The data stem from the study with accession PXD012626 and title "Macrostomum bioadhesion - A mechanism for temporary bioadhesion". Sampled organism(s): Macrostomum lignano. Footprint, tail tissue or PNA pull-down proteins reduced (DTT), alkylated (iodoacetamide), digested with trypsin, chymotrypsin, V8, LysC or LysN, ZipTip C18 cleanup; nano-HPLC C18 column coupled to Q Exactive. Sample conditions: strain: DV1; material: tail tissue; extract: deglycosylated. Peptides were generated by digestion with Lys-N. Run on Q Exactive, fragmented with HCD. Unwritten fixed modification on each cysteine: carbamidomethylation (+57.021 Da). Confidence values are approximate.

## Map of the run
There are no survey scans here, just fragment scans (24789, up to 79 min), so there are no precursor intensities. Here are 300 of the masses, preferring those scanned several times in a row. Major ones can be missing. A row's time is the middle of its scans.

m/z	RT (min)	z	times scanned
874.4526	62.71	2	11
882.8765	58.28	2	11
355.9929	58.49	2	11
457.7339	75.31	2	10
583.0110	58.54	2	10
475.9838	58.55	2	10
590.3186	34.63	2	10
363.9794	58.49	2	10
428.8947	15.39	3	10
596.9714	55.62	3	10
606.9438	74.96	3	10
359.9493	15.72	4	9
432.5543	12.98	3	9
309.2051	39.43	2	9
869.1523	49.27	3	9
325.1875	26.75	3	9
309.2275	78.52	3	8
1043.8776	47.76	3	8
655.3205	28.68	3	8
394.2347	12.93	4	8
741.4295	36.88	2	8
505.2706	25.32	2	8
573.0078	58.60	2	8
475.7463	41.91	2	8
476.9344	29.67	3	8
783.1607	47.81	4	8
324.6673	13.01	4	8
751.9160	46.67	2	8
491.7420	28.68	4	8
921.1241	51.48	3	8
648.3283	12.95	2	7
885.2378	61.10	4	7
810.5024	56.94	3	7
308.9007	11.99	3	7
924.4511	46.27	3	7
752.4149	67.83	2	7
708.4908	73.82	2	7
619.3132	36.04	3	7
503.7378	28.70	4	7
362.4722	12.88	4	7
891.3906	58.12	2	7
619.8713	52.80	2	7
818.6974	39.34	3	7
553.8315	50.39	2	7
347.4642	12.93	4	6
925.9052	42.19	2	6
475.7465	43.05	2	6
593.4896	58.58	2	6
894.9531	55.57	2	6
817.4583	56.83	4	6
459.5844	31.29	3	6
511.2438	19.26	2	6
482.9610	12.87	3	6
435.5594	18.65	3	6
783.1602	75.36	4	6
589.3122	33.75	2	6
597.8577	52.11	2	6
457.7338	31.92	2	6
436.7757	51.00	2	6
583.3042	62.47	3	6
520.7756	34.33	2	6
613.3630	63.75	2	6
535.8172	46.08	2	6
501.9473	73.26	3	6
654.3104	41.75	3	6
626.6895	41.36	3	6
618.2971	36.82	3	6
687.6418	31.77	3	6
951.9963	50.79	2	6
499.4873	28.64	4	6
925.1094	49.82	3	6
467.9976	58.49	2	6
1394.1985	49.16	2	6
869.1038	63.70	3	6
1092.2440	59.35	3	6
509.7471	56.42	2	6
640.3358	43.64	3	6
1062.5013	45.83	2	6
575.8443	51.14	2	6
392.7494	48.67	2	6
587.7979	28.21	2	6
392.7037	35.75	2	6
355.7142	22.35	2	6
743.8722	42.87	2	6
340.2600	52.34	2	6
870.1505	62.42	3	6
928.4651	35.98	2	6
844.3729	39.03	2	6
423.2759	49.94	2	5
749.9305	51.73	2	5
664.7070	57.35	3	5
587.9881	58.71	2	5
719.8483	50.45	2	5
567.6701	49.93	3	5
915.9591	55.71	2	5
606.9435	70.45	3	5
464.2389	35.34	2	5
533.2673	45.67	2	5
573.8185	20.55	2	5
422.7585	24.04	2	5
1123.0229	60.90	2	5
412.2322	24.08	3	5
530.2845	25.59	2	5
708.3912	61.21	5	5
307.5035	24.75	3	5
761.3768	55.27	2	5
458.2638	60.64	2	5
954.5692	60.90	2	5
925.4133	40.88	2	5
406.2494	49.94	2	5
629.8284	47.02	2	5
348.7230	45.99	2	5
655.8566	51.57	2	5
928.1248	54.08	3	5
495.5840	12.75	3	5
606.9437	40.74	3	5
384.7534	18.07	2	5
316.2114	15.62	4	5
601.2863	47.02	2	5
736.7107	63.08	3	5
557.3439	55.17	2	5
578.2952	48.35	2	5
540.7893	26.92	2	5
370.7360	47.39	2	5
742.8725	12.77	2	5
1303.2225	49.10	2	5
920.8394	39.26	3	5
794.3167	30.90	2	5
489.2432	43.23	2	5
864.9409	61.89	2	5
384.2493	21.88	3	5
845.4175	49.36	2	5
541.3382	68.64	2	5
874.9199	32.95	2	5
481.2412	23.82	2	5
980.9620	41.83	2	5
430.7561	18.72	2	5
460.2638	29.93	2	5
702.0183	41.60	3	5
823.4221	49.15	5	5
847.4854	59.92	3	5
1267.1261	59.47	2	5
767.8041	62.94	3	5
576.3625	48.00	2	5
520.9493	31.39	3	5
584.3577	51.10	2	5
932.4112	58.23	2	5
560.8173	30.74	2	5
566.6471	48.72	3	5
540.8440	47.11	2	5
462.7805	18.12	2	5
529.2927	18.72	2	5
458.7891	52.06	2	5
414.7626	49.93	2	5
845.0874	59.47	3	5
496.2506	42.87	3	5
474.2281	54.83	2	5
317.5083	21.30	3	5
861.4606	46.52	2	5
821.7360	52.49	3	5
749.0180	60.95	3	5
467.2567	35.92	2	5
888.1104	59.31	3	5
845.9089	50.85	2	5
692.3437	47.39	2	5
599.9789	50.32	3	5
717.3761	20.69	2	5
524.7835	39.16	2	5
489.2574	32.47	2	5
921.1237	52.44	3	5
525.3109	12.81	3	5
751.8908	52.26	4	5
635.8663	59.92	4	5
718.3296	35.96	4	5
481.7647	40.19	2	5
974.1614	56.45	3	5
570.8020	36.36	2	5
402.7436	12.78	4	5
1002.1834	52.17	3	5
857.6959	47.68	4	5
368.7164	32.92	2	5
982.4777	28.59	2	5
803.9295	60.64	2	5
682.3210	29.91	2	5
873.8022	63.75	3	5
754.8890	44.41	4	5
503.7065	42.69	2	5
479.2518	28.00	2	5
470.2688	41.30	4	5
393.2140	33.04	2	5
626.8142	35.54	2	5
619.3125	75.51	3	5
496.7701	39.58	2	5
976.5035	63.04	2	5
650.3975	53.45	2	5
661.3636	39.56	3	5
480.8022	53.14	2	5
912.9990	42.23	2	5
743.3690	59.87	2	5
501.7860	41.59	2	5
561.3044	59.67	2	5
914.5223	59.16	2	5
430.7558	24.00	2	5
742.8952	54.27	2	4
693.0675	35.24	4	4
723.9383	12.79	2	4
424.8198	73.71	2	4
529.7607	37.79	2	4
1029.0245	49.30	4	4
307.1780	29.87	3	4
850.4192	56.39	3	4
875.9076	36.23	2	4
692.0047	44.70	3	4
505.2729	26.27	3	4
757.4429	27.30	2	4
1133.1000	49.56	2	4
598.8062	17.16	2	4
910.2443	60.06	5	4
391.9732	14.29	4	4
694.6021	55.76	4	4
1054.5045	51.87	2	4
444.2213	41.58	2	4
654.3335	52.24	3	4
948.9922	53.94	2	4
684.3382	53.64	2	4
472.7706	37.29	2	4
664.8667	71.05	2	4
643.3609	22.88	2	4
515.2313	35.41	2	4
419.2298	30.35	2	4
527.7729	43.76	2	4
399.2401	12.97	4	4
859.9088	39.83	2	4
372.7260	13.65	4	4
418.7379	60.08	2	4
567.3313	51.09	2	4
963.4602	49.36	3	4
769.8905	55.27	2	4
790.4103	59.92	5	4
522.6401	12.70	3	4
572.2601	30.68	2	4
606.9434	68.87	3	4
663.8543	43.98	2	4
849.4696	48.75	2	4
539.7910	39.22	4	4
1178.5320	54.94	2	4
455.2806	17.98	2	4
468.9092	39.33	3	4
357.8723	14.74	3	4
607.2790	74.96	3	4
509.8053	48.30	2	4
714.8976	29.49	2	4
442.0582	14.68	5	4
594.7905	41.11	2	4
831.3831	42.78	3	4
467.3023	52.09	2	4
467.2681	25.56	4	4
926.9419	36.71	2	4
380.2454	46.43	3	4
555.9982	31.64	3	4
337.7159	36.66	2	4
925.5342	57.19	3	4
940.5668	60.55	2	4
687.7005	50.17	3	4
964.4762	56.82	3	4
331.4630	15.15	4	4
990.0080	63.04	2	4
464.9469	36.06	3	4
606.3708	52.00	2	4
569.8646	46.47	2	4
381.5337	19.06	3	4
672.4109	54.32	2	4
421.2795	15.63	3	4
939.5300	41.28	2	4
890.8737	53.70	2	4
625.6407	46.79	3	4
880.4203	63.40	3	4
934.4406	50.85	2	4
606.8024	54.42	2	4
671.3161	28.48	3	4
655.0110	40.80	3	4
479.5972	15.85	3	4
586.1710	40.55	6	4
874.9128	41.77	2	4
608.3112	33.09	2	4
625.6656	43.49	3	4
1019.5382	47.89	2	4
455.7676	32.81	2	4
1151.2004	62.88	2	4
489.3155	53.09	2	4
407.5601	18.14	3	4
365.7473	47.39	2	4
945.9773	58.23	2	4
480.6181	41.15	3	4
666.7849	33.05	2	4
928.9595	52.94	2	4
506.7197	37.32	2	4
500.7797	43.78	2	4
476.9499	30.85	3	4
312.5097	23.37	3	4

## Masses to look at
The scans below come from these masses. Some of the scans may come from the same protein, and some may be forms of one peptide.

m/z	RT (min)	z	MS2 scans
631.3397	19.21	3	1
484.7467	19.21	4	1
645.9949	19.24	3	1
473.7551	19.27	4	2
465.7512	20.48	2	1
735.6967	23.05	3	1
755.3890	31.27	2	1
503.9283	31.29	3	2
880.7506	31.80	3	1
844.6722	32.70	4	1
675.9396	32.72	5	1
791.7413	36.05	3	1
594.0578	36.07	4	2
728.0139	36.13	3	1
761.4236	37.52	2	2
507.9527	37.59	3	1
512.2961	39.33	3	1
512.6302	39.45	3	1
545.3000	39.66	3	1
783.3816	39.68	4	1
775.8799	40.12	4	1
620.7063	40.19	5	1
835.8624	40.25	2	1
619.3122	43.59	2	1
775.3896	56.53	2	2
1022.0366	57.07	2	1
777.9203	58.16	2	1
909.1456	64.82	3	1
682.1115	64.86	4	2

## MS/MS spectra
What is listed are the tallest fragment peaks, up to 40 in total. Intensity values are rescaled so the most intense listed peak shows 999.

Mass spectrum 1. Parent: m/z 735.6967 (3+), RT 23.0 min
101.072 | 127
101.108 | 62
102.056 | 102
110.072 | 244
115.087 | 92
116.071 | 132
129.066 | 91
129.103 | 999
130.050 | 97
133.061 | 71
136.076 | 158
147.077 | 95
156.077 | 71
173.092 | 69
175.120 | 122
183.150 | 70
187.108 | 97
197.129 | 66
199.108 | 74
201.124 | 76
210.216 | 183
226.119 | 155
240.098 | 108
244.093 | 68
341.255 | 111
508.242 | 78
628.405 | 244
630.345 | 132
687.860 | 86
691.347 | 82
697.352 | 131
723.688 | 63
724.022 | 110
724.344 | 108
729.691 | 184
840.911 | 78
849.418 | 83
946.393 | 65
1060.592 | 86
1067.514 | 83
Interpretation: KYTDHADDLRRTRDQLSD
P(correct): 60%
Other contenders: anything else [40%]
Matched peaks:
  101.072 imm Q
  101.108 a1
  110.072 imm H
  136.076 imm Y
  508.242 b4
  630.345 y10++
  687.860 y11++
  729.691 p-H2O+++
  840.911 y14-NH3++
  849.418 y14++
  946.393 b8

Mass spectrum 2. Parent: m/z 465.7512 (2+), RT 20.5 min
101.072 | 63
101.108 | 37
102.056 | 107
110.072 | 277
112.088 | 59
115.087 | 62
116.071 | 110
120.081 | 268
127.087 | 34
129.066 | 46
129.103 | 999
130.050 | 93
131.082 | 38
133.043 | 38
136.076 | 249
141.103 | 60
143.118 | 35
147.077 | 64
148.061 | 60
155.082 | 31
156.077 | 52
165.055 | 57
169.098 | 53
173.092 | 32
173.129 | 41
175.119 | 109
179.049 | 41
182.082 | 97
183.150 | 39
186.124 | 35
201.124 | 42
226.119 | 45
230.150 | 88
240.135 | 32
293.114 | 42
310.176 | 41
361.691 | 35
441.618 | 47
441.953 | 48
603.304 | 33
Interpretation: no reliable match

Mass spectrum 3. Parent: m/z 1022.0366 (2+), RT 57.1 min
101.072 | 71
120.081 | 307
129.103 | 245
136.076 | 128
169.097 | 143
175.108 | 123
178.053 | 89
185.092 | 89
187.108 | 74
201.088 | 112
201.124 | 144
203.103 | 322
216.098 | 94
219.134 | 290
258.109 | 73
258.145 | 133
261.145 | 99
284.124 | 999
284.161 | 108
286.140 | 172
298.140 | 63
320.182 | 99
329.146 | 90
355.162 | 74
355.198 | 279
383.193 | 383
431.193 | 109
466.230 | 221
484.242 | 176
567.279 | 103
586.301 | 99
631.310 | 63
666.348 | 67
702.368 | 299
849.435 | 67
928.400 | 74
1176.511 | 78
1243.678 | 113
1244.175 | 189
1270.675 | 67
Interpretation: KSVVAADSLANDVAGAEALLE
P(correct): 60%
Other contenders: anything else [40%]
Matched peaks:
  261.145 y2
  586.301 b12++
  702.368 y7
  1270.675 b13

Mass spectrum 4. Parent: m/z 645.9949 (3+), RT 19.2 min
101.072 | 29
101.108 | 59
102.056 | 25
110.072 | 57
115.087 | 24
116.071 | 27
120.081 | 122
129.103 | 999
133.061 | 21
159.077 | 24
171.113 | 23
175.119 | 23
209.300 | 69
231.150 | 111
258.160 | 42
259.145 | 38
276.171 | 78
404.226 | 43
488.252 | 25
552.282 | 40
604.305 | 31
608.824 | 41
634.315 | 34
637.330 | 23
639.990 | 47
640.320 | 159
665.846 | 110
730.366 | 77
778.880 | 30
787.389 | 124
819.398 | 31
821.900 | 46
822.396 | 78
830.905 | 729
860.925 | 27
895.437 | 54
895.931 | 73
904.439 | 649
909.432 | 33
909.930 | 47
Interpretation: KFSNENIQRSQAERAAS
P(correct): 99%
Matched peaks:
  101.072 imm Q
  101.108 a1
  102.056 imm E
  120.081 imm F
  159.077 y2-H2O
  258.160 b2-H2O
  259.145 b2-NH3
  276.171 b2
  404.226 y4
  488.252 y9++
  552.282 y10++
  604.305 y6
  608.824 y11++
  639.990 p-H2O+++
  640.320 p-NH3+++
  665.846 y12++
  730.366 y13++
  778.880 y14-NH3++
  787.389 y14++
  819.398 y8
  821.900 y15-H2O++
  822.396 y15-NH3++
  830.905 y15++
  895.437 y16-H2O++
  895.931 y16-NH3++
  904.439 y16++

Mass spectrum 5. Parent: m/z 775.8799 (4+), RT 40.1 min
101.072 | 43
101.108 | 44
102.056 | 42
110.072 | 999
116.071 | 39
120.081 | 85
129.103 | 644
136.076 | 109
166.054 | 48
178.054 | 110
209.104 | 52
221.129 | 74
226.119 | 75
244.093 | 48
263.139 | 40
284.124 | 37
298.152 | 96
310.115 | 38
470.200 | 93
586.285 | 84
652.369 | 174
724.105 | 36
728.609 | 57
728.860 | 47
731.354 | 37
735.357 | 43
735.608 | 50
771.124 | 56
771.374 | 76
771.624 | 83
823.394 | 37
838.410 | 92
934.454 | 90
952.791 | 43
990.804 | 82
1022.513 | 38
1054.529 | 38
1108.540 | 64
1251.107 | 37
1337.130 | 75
Interpretation: KNEVDARNEAYENTLQQGRALLDGDHAA via the M+2 peak
P(correct): 55%
Other contenders: anything else [45%]
Matched peaks:
  101.072 imm Q
  101.108 a1
  102.056 imm E
  110.072 imm H
  136.076 imm Y
  209.104 int HA
  226.119 b2-NH3
  244.093 int NE
  298.152 y3
  310.115 int GDH
  470.200 y5
  586.285 b5
  771.124 p-NH3++++
  771.374 p-NH3++++ isotope
  771.624 p-NH3++++ 2nd isotope
  838.410 y23+++
  934.454 b25+++
  952.791 y26+++
  990.804 y27+++

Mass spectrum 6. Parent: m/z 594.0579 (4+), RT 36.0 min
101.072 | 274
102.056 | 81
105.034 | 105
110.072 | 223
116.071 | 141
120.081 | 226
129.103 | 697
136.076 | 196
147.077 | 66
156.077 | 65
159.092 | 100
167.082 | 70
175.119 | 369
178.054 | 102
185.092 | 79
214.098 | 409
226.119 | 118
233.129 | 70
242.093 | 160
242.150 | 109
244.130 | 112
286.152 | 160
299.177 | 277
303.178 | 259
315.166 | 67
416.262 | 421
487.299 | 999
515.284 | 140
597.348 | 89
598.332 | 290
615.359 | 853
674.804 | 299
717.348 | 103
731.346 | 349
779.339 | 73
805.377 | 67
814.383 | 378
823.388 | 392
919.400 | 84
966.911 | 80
Interpretation: KDASLSSDDTGRDLPSIQALQR
P(correct): 99%
Matched peaks:
  101.072 imm Q
  167.082 int PS-H2O
  175.119 y1
  185.092 int PS
  226.119 b2-H2O
  242.150 int IQ
  244.130 b2
  286.152 y2-NH3
  303.178 y2
  315.166 b3
  416.262 y3
  487.299 y4
  515.284 b5
  598.332 y5-NH3
  615.359 y5
  674.804 b13++
  731.346 b14++
  814.383 b16-H2O++
  823.388 b16++
  919.400 b9

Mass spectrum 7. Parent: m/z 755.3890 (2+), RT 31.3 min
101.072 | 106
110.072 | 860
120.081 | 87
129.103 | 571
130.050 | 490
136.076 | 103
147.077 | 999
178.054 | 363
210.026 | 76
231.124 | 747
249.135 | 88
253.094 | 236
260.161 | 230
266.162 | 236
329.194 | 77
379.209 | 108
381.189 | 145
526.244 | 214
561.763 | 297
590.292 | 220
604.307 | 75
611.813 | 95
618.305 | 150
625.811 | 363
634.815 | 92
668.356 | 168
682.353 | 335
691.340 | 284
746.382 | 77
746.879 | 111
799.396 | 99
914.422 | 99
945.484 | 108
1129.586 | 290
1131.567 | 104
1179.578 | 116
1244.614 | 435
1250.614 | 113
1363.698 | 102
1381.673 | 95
Interpretation: KHDGLERDLDALQ
P(correct): 99%
Matched peaks:
  101.072 imm Q
  110.072 imm H
  130.050 y1-NH3
  147.077 y1
  249.135 b2-NH3
  253.094 int HD
  260.161 y2
  266.162 b2
  381.189 b3
  590.292 b10++
  625.811 b11++
  682.353 b12++
  691.340 y12++
  746.382 p-H2O++
  746.879 p-NH3++
  1129.586 y10
  1179.578 b10
  1244.614 y11
  1250.614 b11
  1363.698 b12
  1381.673 y12

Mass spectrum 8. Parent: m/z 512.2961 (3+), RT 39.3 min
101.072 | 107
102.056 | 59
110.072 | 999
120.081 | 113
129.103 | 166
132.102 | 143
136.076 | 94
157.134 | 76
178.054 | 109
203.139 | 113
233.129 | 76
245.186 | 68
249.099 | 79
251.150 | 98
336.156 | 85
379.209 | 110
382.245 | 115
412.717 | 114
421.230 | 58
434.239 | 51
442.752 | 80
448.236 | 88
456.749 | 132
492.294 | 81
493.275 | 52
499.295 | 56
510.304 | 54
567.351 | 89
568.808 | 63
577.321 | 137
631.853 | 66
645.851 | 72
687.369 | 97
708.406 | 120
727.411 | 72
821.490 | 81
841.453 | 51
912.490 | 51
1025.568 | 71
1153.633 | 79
Interpretation: KLREAENALQHLL
P(correct): 99%
Matched peaks:
  101.072 imm Q
  102.056 imm E
  110.072 imm H
  132.102 y1
  245.186 y2
  251.150 int HL
  379.209 int LQH
  382.245 y3
  412.717 b7-NH3++
  421.230 b7++
  448.236 b8-NH3++
  456.749 b8++
  492.294 y4-H2O
  493.275 y4-NH3
  510.304 y4
  568.808 b10-NH3++
  577.321 b10++
  645.851 b11++
  727.411 b6
  841.453 b7
  912.490 b8
  1025.568 b9
  1153.633 b10

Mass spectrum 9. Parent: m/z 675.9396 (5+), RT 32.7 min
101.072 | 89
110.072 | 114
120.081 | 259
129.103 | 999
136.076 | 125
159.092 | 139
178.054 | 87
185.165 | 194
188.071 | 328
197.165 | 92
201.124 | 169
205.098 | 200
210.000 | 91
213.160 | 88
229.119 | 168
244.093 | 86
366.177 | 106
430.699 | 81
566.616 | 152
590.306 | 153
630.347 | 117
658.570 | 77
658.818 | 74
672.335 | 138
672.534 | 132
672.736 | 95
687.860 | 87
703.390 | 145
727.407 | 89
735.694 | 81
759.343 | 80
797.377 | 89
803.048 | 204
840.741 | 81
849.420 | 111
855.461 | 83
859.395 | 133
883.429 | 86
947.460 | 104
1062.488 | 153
Interpretation: KLVEAADQLSDKYTDHADDLRRTRDQLSD via the M+1 peak
P(correct): 90%
Matched peaks:
  101.072 imm Q
  110.072 imm H
  136.076 imm Y
  566.616 y14+++
  630.347 y10++
  672.335 p-NH3^5
  672.534 p-NH3^5 isotope
  672.736 p-NH3^5 2nd isotope
  687.860 y11++
  727.407 b7
  735.694 y18+++
  803.048 y20+++
  840.741 y21+++
  849.420 y14++
  855.461 b8
  883.429 y22+++

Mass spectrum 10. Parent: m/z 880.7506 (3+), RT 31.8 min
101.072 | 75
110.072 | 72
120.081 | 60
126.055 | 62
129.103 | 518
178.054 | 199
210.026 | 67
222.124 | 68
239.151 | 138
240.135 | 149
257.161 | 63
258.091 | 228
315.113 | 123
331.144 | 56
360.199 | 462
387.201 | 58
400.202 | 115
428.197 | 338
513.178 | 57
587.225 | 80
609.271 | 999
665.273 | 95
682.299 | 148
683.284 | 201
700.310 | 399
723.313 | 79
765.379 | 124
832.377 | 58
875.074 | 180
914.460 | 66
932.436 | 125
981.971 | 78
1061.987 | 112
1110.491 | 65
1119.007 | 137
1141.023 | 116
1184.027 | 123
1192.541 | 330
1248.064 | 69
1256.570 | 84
Interpretation: KQFNCVNTALSERVQECTDARN
P(correct): 90%
Matched peaks:
  101.072 imm Q
  120.081 imm F
  239.151 b2-H2O
  240.135 b2-NH3
  257.161 b2
  331.144 b5-NH3++
  360.199 y3
  387.201 b3-NH3
  875.074 p-NH3+++
  932.436 y16++
  981.971 y17++
  1061.987 y18++
  1110.491 y19-NH3++
  1119.007 y19++
  1141.023 b19++
  1184.027 y20-NH3++
  1192.541 y20++
  1248.064 y21-NH3++
  1256.570 y21++

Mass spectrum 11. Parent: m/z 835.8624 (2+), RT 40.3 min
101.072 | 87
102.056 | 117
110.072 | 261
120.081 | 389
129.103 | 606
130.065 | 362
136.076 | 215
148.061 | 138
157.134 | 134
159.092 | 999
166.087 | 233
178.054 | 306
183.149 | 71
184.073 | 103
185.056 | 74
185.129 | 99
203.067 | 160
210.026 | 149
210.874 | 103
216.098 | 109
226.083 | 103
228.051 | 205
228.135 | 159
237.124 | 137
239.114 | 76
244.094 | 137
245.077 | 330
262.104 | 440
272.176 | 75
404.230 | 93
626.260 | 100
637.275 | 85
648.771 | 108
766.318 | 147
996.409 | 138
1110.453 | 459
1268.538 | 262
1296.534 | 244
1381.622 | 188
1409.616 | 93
Interpretation: YRDAMETENWINE
P(correct): 99%
Matched peaks:
  102.056 imm E
  136.076 imm Y
  148.061 y1
  159.092 imm W
  228.135 int IN
  244.094 y2-H2O
  245.077 y2-NH3
  262.104 y2
  637.275 b5
  648.771 b10++
  766.318 b6
  996.409 b8
  1110.453 b9
  1268.538 a10
  1296.534 b10
  1381.622 a11
  1409.616 b11

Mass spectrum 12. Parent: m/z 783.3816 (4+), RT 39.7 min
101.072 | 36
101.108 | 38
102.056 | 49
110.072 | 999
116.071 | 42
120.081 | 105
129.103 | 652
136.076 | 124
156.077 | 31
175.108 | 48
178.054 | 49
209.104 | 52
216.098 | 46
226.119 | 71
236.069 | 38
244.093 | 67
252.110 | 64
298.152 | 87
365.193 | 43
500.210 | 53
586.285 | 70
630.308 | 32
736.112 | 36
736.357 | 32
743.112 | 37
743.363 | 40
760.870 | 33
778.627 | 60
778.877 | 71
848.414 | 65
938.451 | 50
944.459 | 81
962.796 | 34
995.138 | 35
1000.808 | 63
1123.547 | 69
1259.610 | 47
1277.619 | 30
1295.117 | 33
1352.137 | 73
Interpretation: KNEVDARNEAYENTLQQGRALLDSDHAA via the M+2 peak
P(correct): 50%
Other contenders: anything else [50%]
Matched peaks:
  101.072 imm Q
  101.108 a1
  102.056 imm E
  110.072 imm H
  136.076 imm Y
  209.104 int HA
  216.098 int NT
  226.119 b2-NH3
  244.093 int NE
  298.152 y3
  500.210 y5
  586.285 b5
  778.627 p-NH3++++
  778.877 p-NH3++++ isotope
  848.414 y23+++
  938.451 b16++
  944.459 b25+++
  962.796 y26+++
  1000.808 y27+++

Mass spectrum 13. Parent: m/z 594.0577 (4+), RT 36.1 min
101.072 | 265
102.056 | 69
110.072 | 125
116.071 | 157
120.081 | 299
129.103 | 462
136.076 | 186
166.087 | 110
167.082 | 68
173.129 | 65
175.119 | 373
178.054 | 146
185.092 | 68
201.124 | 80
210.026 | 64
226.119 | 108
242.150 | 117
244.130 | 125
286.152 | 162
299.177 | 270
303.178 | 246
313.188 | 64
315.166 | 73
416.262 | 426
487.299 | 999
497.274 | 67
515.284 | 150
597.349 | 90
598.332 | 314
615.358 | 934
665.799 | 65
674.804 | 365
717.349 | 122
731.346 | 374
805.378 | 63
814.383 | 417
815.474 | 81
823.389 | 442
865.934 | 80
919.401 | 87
Same precursor as scan 6 and at about the same time. Recurring here: that scan's b13++, b14++, b16++, y1, y2, y3, y4 and y5.
Interpretation: KDASLSSDDTGRDLPSIQALQR
P(correct): 99%
Matched peaks:
  101.072 imm Q
  167.082 int PS-H2O
  173.129 int SL-CO
  175.119 y1
  185.092 int PS
  201.124 int SL
  226.119 b2-H2O
  242.150 int IQ
  244.130 b2
  286.152 y2-NH3
  303.178 y2
  313.188 int IQA
  315.166 b3
  416.262 y3
  487.299 y4
  497.274 b5-H2O
  515.284 b5
  598.332 y5-NH3
  615.358 y5
  665.799 b13-H2O++
  674.804 b13++
  731.346 b14++
  814.383 b16-H2O++
  815.474 y7
  823.389 b16++
  919.401 b9

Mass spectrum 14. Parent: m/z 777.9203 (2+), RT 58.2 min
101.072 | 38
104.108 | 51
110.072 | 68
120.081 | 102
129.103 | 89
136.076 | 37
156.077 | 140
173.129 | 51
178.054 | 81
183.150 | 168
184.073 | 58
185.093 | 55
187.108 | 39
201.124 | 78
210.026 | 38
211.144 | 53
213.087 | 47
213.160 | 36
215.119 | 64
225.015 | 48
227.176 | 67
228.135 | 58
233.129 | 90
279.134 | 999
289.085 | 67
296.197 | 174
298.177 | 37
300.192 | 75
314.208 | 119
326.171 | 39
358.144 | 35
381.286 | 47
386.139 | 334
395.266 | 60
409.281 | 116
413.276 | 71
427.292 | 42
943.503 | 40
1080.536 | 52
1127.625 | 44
Interpretation: VAGAEALLERIFEH
P(correct): 55%
Other contenders: anything else [45%]
Matched peaks:
  110.072 imm H
  120.081 imm F
  156.077 y1
  228.135 b3
  943.503 y7
  1127.625 y9

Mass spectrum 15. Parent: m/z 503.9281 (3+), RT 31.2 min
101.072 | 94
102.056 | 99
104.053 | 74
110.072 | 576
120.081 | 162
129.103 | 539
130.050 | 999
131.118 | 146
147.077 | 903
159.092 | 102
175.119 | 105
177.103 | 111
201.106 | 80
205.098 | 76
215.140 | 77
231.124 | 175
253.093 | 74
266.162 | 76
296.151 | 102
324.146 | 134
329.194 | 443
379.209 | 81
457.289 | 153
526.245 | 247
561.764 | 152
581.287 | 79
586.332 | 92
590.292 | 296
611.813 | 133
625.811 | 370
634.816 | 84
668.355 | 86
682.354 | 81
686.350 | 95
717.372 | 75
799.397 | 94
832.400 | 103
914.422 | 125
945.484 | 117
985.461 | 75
The same neutral mass as scan 7, at another charge and at about the same time. The peaks in common include scan 7's b2, b10++, b11++, b12++ and y1.
Interpretation: KHDGLERDLDALQ
P(correct): 90%
Matched peaks:
  101.072 imm Q
  102.056 imm E
  110.072 imm H
  130.050 y1-NH3
  147.077 y1
  253.093 int HD
  266.162 b2
  581.287 b10-H2O++
  590.292 b10++
  625.811 b11++
  682.354 b12++

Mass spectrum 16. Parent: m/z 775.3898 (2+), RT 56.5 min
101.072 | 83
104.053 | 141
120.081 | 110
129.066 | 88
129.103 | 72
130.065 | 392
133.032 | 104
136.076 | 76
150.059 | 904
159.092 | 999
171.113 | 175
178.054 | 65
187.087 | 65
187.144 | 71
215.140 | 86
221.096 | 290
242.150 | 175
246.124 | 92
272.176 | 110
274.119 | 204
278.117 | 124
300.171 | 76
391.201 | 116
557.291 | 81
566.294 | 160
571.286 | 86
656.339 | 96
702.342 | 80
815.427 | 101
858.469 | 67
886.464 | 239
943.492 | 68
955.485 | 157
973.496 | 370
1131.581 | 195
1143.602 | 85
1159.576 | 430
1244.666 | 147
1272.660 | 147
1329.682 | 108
Interpretation: LTDSRELASWLGAM
P(correct): 99%
Matched peaks:
  101.072 int GA-CO
  104.053 imm M
  129.066 int GA
  150.059 y1
  159.092 imm W
  171.113 int LG
  187.144 a2
  215.140 b2
  221.096 y2
  242.150 int LGA
  246.124 int SW-CO
  272.176 int WL-CO
  274.119 int SW
  278.117 y3
  300.171 int WL
  391.201 y4
  571.286 b10-H2O++
  656.339 b12-H2O++
  702.342 b6
  815.427 b7
  858.469 a8
  886.464 b8
  955.485 b9-H2O
  973.496 b9
  1131.581 a10
  1159.576 b10
  1244.666 a11
  1272.660 b11
  1329.682 b12

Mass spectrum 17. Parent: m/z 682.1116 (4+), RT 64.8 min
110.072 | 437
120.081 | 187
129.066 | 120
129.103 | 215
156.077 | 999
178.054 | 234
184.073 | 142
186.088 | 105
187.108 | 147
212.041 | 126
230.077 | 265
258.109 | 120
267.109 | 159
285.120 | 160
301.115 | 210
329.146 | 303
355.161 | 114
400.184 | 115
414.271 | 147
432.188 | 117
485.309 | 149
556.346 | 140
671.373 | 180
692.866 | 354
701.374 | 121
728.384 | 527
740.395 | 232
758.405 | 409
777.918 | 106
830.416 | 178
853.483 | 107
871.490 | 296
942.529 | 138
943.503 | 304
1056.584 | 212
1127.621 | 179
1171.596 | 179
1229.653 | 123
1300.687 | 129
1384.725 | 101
Interpretation: KSVVAADSLANDVAGAEALLERIFEH
P(correct): 99%
Matched peaks:
  110.072 imm H
  120.081 imm F
  129.066 int AG
  156.077 y1
  186.088 int AN
  187.108 int SV
  230.077 int ND
  258.109 int AAD
  267.109 y2-H2O
  285.120 y2
  301.115 int AND
  329.146 int NDV
  400.184 int ANDV
  414.271 b4
  432.188 y3
  485.309 b5
  556.346 b6
  671.373 b7
  692.866 y12++
  701.374 y5
  728.384 y13++
  740.395 b8-H2O
  758.405 b8
  777.918 y14++
  830.416 y6
  853.483 b9-H2O
  871.490 b9
  942.529 b10
  943.503 y7
  1127.621 y9
  1171.596 b12
  1384.725 y12

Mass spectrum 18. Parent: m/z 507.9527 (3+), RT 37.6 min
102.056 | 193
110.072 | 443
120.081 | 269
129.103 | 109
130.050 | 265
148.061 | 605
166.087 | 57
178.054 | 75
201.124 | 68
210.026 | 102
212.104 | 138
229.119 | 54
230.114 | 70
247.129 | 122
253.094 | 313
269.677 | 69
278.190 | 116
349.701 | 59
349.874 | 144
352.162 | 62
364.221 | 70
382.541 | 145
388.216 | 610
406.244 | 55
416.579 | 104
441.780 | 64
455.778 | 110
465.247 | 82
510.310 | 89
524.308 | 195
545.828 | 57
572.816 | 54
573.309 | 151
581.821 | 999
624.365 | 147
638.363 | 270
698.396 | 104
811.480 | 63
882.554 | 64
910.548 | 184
Interpretation: KRQGIDLVHDLVE
P(correct): 99%
Matched peaks:
  102.056 imm E
  110.072 imm H
  130.050 y1-H2O
  148.061 y1
  229.119 y2-H2O
  247.129 y2
  253.094 int HD
  349.701 b6++
  352.162 int VHD
  406.244 b7++
  455.778 b8++
  465.247 int DLVH
  524.308 b9++
  572.816 b10-H2O++
  573.309 b10-NH3++
  581.821 b10++
  638.363 b11++
  698.396 b6
  811.480 b7
  882.554 a8
  910.548 b8

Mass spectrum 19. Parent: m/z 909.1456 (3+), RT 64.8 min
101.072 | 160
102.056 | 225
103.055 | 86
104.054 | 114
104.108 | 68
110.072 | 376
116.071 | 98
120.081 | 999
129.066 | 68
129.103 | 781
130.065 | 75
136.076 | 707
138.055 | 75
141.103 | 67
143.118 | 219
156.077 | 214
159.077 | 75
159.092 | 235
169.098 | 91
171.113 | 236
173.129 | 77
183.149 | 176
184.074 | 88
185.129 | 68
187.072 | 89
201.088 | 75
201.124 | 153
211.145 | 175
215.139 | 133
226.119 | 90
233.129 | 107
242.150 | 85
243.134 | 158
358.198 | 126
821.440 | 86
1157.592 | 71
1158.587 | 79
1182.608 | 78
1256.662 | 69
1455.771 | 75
Interpretation: KSVVAADSLANDVAGAEALLERIFEH
P(correct): 60%
Other contenders: anything else [40%]
Matched peaks:
  102.056 imm E
  110.072 imm H
  120.081 imm F
  156.077 y1
  242.150 int VAA
  1256.662 y10
  1455.771 y13

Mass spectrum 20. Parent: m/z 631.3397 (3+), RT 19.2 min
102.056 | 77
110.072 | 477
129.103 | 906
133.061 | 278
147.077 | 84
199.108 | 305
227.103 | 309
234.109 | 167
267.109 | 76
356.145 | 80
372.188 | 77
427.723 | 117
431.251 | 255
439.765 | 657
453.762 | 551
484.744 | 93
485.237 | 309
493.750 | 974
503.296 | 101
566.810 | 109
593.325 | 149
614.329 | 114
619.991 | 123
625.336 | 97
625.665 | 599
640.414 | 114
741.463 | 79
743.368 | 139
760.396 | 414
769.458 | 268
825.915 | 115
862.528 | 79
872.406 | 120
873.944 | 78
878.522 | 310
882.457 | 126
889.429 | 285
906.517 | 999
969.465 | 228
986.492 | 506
Interpretation: KLIREEHPEEQRITN
P(correct): 99%
Matched peaks:
  102.056 imm E
  110.072 imm H
  133.061 y1
  199.108 int PE-CO
  227.103 int PE
  234.109 y2
  267.109 int EH
  356.145 int PEE
  372.188 y6-NH3++
  453.762 b7++
  484.744 y8-H2O++
  485.237 y8-NH3++
  493.750 y8++
  503.296 y4
  566.810 b9++
  614.329 y5-NH3
  625.336 p-H2O+++
  625.665 p-NH3+++
  640.414 b5
  741.463 a6
  743.368 y6-NH3
  760.396 y6
  769.458 b6
  825.915 y13++
  872.406 y7-NH3
  873.944 y14-NH3++
  878.522 a7
  882.457 y14++
  906.517 b7
  969.465 y8-NH3
  986.492 y8

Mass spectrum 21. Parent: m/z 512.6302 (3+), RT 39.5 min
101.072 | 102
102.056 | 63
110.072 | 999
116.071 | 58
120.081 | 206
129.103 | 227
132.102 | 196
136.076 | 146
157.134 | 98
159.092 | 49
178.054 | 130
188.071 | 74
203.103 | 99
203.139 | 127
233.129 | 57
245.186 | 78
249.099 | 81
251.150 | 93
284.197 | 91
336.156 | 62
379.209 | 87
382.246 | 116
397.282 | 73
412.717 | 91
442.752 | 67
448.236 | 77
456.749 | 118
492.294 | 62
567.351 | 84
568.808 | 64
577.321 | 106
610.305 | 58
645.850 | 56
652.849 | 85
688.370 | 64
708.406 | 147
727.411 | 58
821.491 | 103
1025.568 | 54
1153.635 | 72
Interpretation: KLREAENALQHLL via the M+1 peak
P(correct): 99%
Matched peaks:
  101.072 imm Q
  102.056 imm E
  110.072 imm H
  132.102 y1
  245.186 y2
  251.150 int HL
  379.209 int LQH
  382.246 y3
  412.717 b7-NH3++
  448.236 b8-NH3++
  456.749 b8++
  492.294 y4-H2O
  568.808 b10-NH3++
  577.321 b10++
  645.850 b11++
  727.411 b6
  1025.568 b9
  1153.635 b10

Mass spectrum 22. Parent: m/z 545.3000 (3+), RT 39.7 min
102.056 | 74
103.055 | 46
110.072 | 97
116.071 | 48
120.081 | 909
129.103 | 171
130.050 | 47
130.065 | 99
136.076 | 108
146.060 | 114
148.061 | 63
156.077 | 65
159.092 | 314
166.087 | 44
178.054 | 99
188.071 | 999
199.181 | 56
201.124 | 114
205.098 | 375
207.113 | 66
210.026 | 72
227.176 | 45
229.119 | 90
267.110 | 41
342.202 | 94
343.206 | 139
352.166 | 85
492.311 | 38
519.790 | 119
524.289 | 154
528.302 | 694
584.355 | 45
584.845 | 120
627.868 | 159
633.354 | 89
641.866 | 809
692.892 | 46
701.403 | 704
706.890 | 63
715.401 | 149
Interpretation: KRLGERVTDINFW
P(correct): 90%
Matched peaks:
  102.056 imm E
  120.081 imm F
  159.092 imm W
  201.124 int VT
  205.098 y1
  229.119 int DI
  352.166 y2
  519.790 b9-NH3++
  528.302 b9++
  584.355 b5
  584.845 b10++
  633.354 b11-NH3++
  641.866 b11++
  706.890 b12-NH3++
  715.401 b12++

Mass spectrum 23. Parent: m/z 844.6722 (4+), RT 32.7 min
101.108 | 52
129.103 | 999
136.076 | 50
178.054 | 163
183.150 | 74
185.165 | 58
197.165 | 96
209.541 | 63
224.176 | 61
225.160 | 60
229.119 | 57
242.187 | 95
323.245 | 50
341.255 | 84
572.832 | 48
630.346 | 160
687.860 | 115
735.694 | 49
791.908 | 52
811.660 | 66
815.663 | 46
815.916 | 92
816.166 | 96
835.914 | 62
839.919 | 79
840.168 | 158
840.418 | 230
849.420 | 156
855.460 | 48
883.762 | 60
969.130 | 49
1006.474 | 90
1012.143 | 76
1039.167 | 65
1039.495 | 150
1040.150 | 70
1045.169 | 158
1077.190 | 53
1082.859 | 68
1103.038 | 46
Interpretation: KLVEAADQLSDKYTDHADDLRRTRDQLSD via the M+1 peak
P(correct): 90%
Matched peaks:
  101.108 a1
  136.076 imm Y
  224.176 b2-H2O
  225.160 b2-NH3
  229.119 int VE
  242.187 b2
  323.245 b3-H2O
  341.255 b3
  630.346 y10++
  687.860 y11++
  735.694 y18+++
  839.919 p-H2O++++
  840.168 p-NH3++++
  840.418 y14-H2O++
  849.420 y14++
  855.460 b8
  969.130 y25+++
  1012.143 y26+++
  1045.169 y27+++
  1082.859 y28+++
  1103.038 y18++

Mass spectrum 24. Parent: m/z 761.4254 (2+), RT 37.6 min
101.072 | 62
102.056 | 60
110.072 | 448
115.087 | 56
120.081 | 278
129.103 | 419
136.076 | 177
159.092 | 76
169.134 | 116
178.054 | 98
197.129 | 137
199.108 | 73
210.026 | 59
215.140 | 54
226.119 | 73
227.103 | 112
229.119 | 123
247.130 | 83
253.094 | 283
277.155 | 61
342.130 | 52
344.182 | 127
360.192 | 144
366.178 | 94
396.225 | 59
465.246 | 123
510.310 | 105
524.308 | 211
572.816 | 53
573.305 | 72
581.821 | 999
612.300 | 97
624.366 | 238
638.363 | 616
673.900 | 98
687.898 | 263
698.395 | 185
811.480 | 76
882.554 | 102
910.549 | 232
The same neutral mass as scan 18, at another charge and at about the same time. Recurring here: that scan's b6, b7, b8, b9++, b10++, b11++ and y2.
Interpretation: KRQGIDLVHDLVE
P(correct): 99%
Matched peaks:
  101.072 imm Q
  102.056 imm E
  110.072 imm H
  229.119 y2-H2O
  247.130 y2
  253.094 int HD
  366.178 int HDL
  465.246 int DLVH
  524.308 b9++
  572.816 b10-H2O++
  573.305 b10-NH3++
  581.821 b10++
  612.300 y5
  638.363 b11++
  687.898 b12++
  698.395 b6
  811.480 b7
  882.554 a8
  910.549 b8

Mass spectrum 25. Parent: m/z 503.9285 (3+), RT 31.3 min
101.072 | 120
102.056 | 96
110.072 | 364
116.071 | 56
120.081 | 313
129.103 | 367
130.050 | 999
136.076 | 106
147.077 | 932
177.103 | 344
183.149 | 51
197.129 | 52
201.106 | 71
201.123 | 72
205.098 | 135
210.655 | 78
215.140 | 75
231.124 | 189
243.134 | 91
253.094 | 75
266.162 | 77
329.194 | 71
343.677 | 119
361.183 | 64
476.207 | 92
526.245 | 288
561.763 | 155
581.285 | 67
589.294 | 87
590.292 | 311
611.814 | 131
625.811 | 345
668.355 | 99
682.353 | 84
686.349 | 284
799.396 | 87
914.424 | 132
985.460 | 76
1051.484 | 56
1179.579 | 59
The same neutral mass as scan 7, in a different charge state and at about the same time. Shared peaks include scan 7's b2, b10, b10++, b11++, b12++ and y1.
Interpretation: KHDGLERDLDALQ
P(correct): 90%
Matched peaks:
  101.072 imm Q
  102.056 imm E
  110.072 imm H
  130.050 y1-NH3
  147.077 y1
  243.134 y2-NH3
  253.094 int HD
  266.162 b2
  581.285 b10-H2O++
  590.292 b10++
  625.811 b11++
  682.353 b12++
  1179.579 b10

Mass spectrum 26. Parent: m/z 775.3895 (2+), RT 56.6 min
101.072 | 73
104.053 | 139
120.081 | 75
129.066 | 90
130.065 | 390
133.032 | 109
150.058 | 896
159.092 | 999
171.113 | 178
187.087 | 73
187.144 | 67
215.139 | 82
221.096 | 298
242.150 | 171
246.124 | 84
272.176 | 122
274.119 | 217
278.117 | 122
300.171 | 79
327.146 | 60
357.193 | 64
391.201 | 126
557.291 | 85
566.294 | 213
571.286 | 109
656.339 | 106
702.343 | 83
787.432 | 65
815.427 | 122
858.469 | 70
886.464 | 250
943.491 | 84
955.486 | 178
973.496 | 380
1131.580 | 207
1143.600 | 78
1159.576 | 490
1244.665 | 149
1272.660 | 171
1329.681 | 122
Same precursor as scan 16 and at about the same time. Shared peaks include that scan's b9, b10, b11, b12, y1, y2, y3 and y4.
Interpretation: LTDSRELASWLGAM
P(correct): 99%
Matched peaks:
  101.072 int GA-CO
  104.053 imm M
  129.066 int GA
  150.058 y1
  159.092 imm W
  171.113 int LG
  187.144 a2
  215.139 b2
  221.096 y2
  242.150 int LGA
  246.124 int SW-CO
  272.176 int WL-CO
  274.119 int SW
  278.117 y3
  300.171 int WL
  357.193 int WLG
  391.201 y4
  571.286 b10-H2O++
  656.339 b12-H2O++
  702.343 b6
  787.432 a7
  815.427 b7
  858.469 a8
  886.464 b8
  955.486 b9-H2O
  973.496 b9
  1131.580 a10
  1159.576 b10
  1244.665 a11
  1272.660 b11
  1329.681 b12

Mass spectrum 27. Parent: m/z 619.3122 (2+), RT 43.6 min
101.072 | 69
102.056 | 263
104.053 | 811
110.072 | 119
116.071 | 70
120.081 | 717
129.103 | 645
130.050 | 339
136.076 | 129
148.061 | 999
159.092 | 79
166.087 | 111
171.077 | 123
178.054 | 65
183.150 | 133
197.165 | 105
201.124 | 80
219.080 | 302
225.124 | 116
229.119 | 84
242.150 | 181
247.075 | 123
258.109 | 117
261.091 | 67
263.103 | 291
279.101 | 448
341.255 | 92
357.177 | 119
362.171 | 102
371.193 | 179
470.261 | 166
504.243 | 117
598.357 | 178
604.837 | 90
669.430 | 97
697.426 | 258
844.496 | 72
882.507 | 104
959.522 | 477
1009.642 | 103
Interpretation: KVLQEVFDME
P(correct): 99%
Matched peaks:
  101.072 imm Q
  102.056 imm E
  104.053 imm M
  120.081 imm F
  130.050 y1-H2O
  148.061 y1
  201.124 int EV-CO
  219.080 int DM-CO
  229.119 int EV
  242.150 int LQ
  247.075 int DM
  258.109 int QE
  261.091 y2-H2O
  263.103 int FD
  279.101 y2
  341.255 b3
  357.177 int QEV
  362.171 int VFD
  371.193 int LQE
  470.261 int VLQE
  504.243 int QEVF
  598.357 b5
  669.430 a6
  697.426 b6
  844.496 b7
  959.522 b8

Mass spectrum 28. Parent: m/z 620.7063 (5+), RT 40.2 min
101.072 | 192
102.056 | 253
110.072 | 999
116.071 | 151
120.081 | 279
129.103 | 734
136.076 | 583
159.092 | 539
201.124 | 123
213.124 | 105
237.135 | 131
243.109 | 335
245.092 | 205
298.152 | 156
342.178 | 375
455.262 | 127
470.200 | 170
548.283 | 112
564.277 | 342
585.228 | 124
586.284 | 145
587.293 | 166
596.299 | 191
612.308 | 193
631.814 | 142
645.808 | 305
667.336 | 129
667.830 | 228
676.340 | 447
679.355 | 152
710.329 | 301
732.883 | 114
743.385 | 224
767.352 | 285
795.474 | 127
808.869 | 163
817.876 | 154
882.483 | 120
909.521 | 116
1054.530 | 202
Interpretation: KNEVDARNEAYENTLQQGRALLDGDHAA via the M+1 peak
P(correct): 90%
Matched peaks:
  101.072 imm Q
  102.056 imm E
  110.072 imm H
  136.076 imm Y
  298.152 y3
  470.200 y5
  548.283 y11++
  564.277 b10++
  585.228 y6
  586.284 b5
  612.308 y12++
  645.808 b11++
  667.336 y13-H2O++
  667.830 y13-NH3++
  676.340 y13++
  710.329 b12++
  732.883 y14++
  767.352 b13++
  808.869 b14-H2O++
  817.876 b14++

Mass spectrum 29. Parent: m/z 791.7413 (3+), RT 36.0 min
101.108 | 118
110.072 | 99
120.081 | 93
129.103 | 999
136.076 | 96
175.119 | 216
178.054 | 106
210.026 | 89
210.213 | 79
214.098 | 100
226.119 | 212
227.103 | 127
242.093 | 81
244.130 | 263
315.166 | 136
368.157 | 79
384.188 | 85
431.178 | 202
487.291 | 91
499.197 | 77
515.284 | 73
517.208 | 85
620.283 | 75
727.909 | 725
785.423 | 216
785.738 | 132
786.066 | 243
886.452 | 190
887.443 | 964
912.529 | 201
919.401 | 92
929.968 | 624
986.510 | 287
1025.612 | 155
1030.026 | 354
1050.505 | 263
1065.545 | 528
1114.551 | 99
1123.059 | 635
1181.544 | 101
The same neutral mass as scan 13, at another charge and at about the same time. The peaks in common include that scan's b2, b3, b5, b9 and y1.
Interpretation: KDASLSSDDTGRDLPSIQALQR
P(correct): 99%
Matched peaks:
  101.108 a1
  175.119 y1
  226.119 b2-H2O
  227.103 b2-NH3
  244.130 b2
  315.166 b3
  384.188 b4-H2O
  487.291 a5
  515.284 b5
  727.909 y13++
  785.423 y14++
  785.738 p-H2O+++
  786.066 p-NH3+++
  886.452 y16++
  912.529 y8
  919.401 b9
  929.968 y17++
  986.510 y18++
  1025.612 y9
  1030.026 y19++
  1065.545 y20++
  1114.551 y21-NH3++
  1123.059 y21++

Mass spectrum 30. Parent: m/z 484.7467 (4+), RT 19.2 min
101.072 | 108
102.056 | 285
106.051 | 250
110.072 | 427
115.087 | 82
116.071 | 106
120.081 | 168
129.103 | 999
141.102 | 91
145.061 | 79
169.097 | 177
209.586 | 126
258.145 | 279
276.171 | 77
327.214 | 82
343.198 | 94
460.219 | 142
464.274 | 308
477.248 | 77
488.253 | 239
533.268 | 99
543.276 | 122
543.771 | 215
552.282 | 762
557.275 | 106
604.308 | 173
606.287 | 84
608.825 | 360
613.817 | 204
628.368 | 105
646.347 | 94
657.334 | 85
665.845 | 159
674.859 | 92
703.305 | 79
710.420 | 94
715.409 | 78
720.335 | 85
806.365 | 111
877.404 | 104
Same neutral mass as scan 4, at another charge and at about the same time. The peaks in common include scan 4's b2, y6, y9++, y10++, y11++ and y12++.
Interpretation: KFSNENIQRSQAERAAS
P(correct): 99%
Matched peaks:
  101.072 imm Q
  102.056 imm E
  106.051 y1
  120.081 imm F
  276.171 b2
  460.219 b4-NH3
  477.248 b4
  488.253 y9++
  533.268 y5
  543.276 y10-H2O++
  543.771 y10-NH3++
  552.282 y10++
  604.308 y6
  606.287 b5
  608.825 y11++
  657.334 y12-NH3++
  665.845 y12++
  703.305 b6-NH3
  720.335 b6

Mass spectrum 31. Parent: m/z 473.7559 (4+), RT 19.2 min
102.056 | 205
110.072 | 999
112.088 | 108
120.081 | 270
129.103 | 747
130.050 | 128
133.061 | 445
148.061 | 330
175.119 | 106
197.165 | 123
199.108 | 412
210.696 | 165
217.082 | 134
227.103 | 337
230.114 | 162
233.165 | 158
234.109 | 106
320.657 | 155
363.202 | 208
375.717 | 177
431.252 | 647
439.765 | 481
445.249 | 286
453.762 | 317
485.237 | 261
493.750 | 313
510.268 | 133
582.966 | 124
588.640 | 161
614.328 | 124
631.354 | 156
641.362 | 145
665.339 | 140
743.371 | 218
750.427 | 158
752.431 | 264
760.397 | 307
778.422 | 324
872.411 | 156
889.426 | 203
Same neutral mass as scan 20, at another charge and at about the same time. The peaks in common include that scan's b7++, y1, y2, y6 and y8++.
Interpretation: KLIREEHPEEQRITN
P(correct): 99%
Matched peaks:
  102.056 imm E
  110.072 imm H
  112.088 imm R-NH3
  133.061 y1
  199.108 int PE-CO
  217.082 y2-NH3
  227.103 int PE
  234.109 y2
  445.249 b7-NH3++
  453.762 b7++
  485.237 y8-NH3++
  493.750 y8++
  588.640 y14+++
  614.328 y5-NH3
  631.354 y5
  743.371 y6-NH3
  752.431 b6-NH3
  760.397 y6
  872.411 y7-NH3

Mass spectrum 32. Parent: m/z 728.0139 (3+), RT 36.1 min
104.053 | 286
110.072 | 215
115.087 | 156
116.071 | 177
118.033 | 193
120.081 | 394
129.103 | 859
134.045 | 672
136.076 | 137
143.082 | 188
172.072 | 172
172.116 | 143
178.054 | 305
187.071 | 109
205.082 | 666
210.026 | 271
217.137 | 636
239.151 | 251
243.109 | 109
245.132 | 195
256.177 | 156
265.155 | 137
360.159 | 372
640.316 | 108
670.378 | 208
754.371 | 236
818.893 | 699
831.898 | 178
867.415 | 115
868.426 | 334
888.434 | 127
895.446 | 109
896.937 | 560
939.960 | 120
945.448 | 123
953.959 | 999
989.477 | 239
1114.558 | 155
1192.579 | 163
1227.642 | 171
Interpretation: MLDLQHQEQRVEEVGNAAD
P(correct): 99%
Matched peaks:
  104.053 imm M
  110.072 imm H
  115.087 int AA-CO
  134.045 y1
  143.082 int AA
  172.072 int GN
  187.071 y2-H2O
  205.082 y2
  217.137 a2
  243.109 int GNA
  245.132 b2
  256.177 int RV
  360.159 b3
  640.316 b10++
  754.371 b12++
  818.893 b13++
  868.426 b14++
  896.937 b15++
  945.448 b16-NH3++
  953.959 b16++
  989.477 b17++

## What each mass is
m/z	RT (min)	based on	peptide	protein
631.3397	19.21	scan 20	KLIREEHPEEQRITN	SH3 domain-containing protein (A0A267GU25)
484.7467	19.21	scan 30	KFSNENIQRSQAERAAS	Tektin (A0A267GV76)
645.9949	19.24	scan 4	KFSNENIQRSQAERAAS	Tektin (A0A267GV76)
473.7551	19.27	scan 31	KLIREEHPEEQRITN	SH3 domain-containing protein (A0A267GU25)
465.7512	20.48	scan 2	no label	-
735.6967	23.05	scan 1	KYTDHADDLRRTRDQLSD (uncertain)	SH3 domain-containing protein (A0A267GU25), if the peptide is right
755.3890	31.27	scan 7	KHDGLERDLDALQ	SH3 domain-containing protein (A0A267GU25)
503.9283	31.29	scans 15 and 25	KHDGLERDLDALQ	SH3 domain-containing protein (A0A267GU25)
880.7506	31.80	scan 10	KQFNCVNTALSERVQECTDARN	Tektin (A0A267GV76)
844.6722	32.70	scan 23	KLVEAADQLSDKYTDHADDLRRTRDQLSD via the M+1 peak	SH3 domain-containing protein (A0A267GU25)
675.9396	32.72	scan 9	KLVEAADQLSDKYTDHADDLRRTRDQLSD via the M+1 peak	SH3 domain-containing protein (A0A267GU25)
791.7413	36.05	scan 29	KDASLSSDDTGRDLPSIQALQR	SH3 domain-containing protein (A0A267GU25)
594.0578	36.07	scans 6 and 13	KDASLSSDDTGRDLPSIQALQR	SH3 domain-containing protein (A0A267GU25)
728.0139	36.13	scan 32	MLDLQHQEQRVEEVGNAAD	SH3 domain-containing protein (A0A267GU25)
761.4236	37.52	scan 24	KRQGIDLVHDLVE	Tektin (A0A267GV76)
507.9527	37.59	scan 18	KRQGIDLVHDLVE	Tektin (A0A267GV76)
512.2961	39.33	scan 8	KLREAENALQHLL	Tektin (A0A267GV76)
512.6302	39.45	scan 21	KLREAENALQHLL via the M+1 peak	Tektin (A0A267GV76)
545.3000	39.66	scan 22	KRLGERVTDINFW	Tektin (A0A267GV76)
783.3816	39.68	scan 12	KNEVDARNEAYENTLQQGRALLDSDHAA via the M+2 peak (uncertain)	SH3 domain-containing protein (A0A267GU25), if the peptide is right
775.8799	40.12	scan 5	KNEVDARNEAYENTLQQGRALLDGDHAA via the M+2 peak (uncertain)	a variant or close relative of SH3 domain-containing protein (A0A267GU25), if the peptide is right
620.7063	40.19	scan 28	KNEVDARNEAYENTLQQGRALLDGDHAA via the M+1 peak	a variant or close relative of SH3 domain-containing protein (A0A267GU25)
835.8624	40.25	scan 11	YRDAMETENWINE	SH3 domain-containing protein (A0A267GU25)
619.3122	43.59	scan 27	KVLQEVFDME	Tektin (A0A267GV76)
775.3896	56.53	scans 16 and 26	LTDSRELASWLGAM	SH3 domain-containing protein (A0A267GU25)
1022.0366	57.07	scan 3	KSVVAADSLANDVAGAEALLE (uncertain)	SH3 domain-containing protein (A0A267GU25), if the peptide is right
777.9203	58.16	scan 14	VAGAEALLERIFEH (uncertain)	SH3 domain-containing protein (A0A267GU25), if the peptide is right
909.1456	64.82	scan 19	KSVVAADSLANDVAGAEALLERIFEH (uncertain)	SH3 domain-containing protein (A0A267GU25), if the peptide is right
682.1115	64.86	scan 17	KSVVAADSLANDVAGAEALLERIFEH	SH3 domain-containing protein (A0A267GU25)

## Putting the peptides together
- Scans 4, 8, 10, 18, 21, 22, 24, 27 and 30: 6 peptides of Tektin (BOX15_Mlig003606g3, A0A267GV76). These scans cover residues 156-168, 216-228, 314-330, 350-371, 379-388 and 449-461 of its 500 residues.
- Scans 6, 7, 9, 11, 13, 15, 16, 17, 20, 23, 25, 26, 28, 29, 31 and 32: 9 peptides of SH3 domain-containing protein (BOX15_Mlig018154g1, A0A267GU25) or of its close relatives. Scans 1, 3, 5, 12, 14 and 19 may belong here too.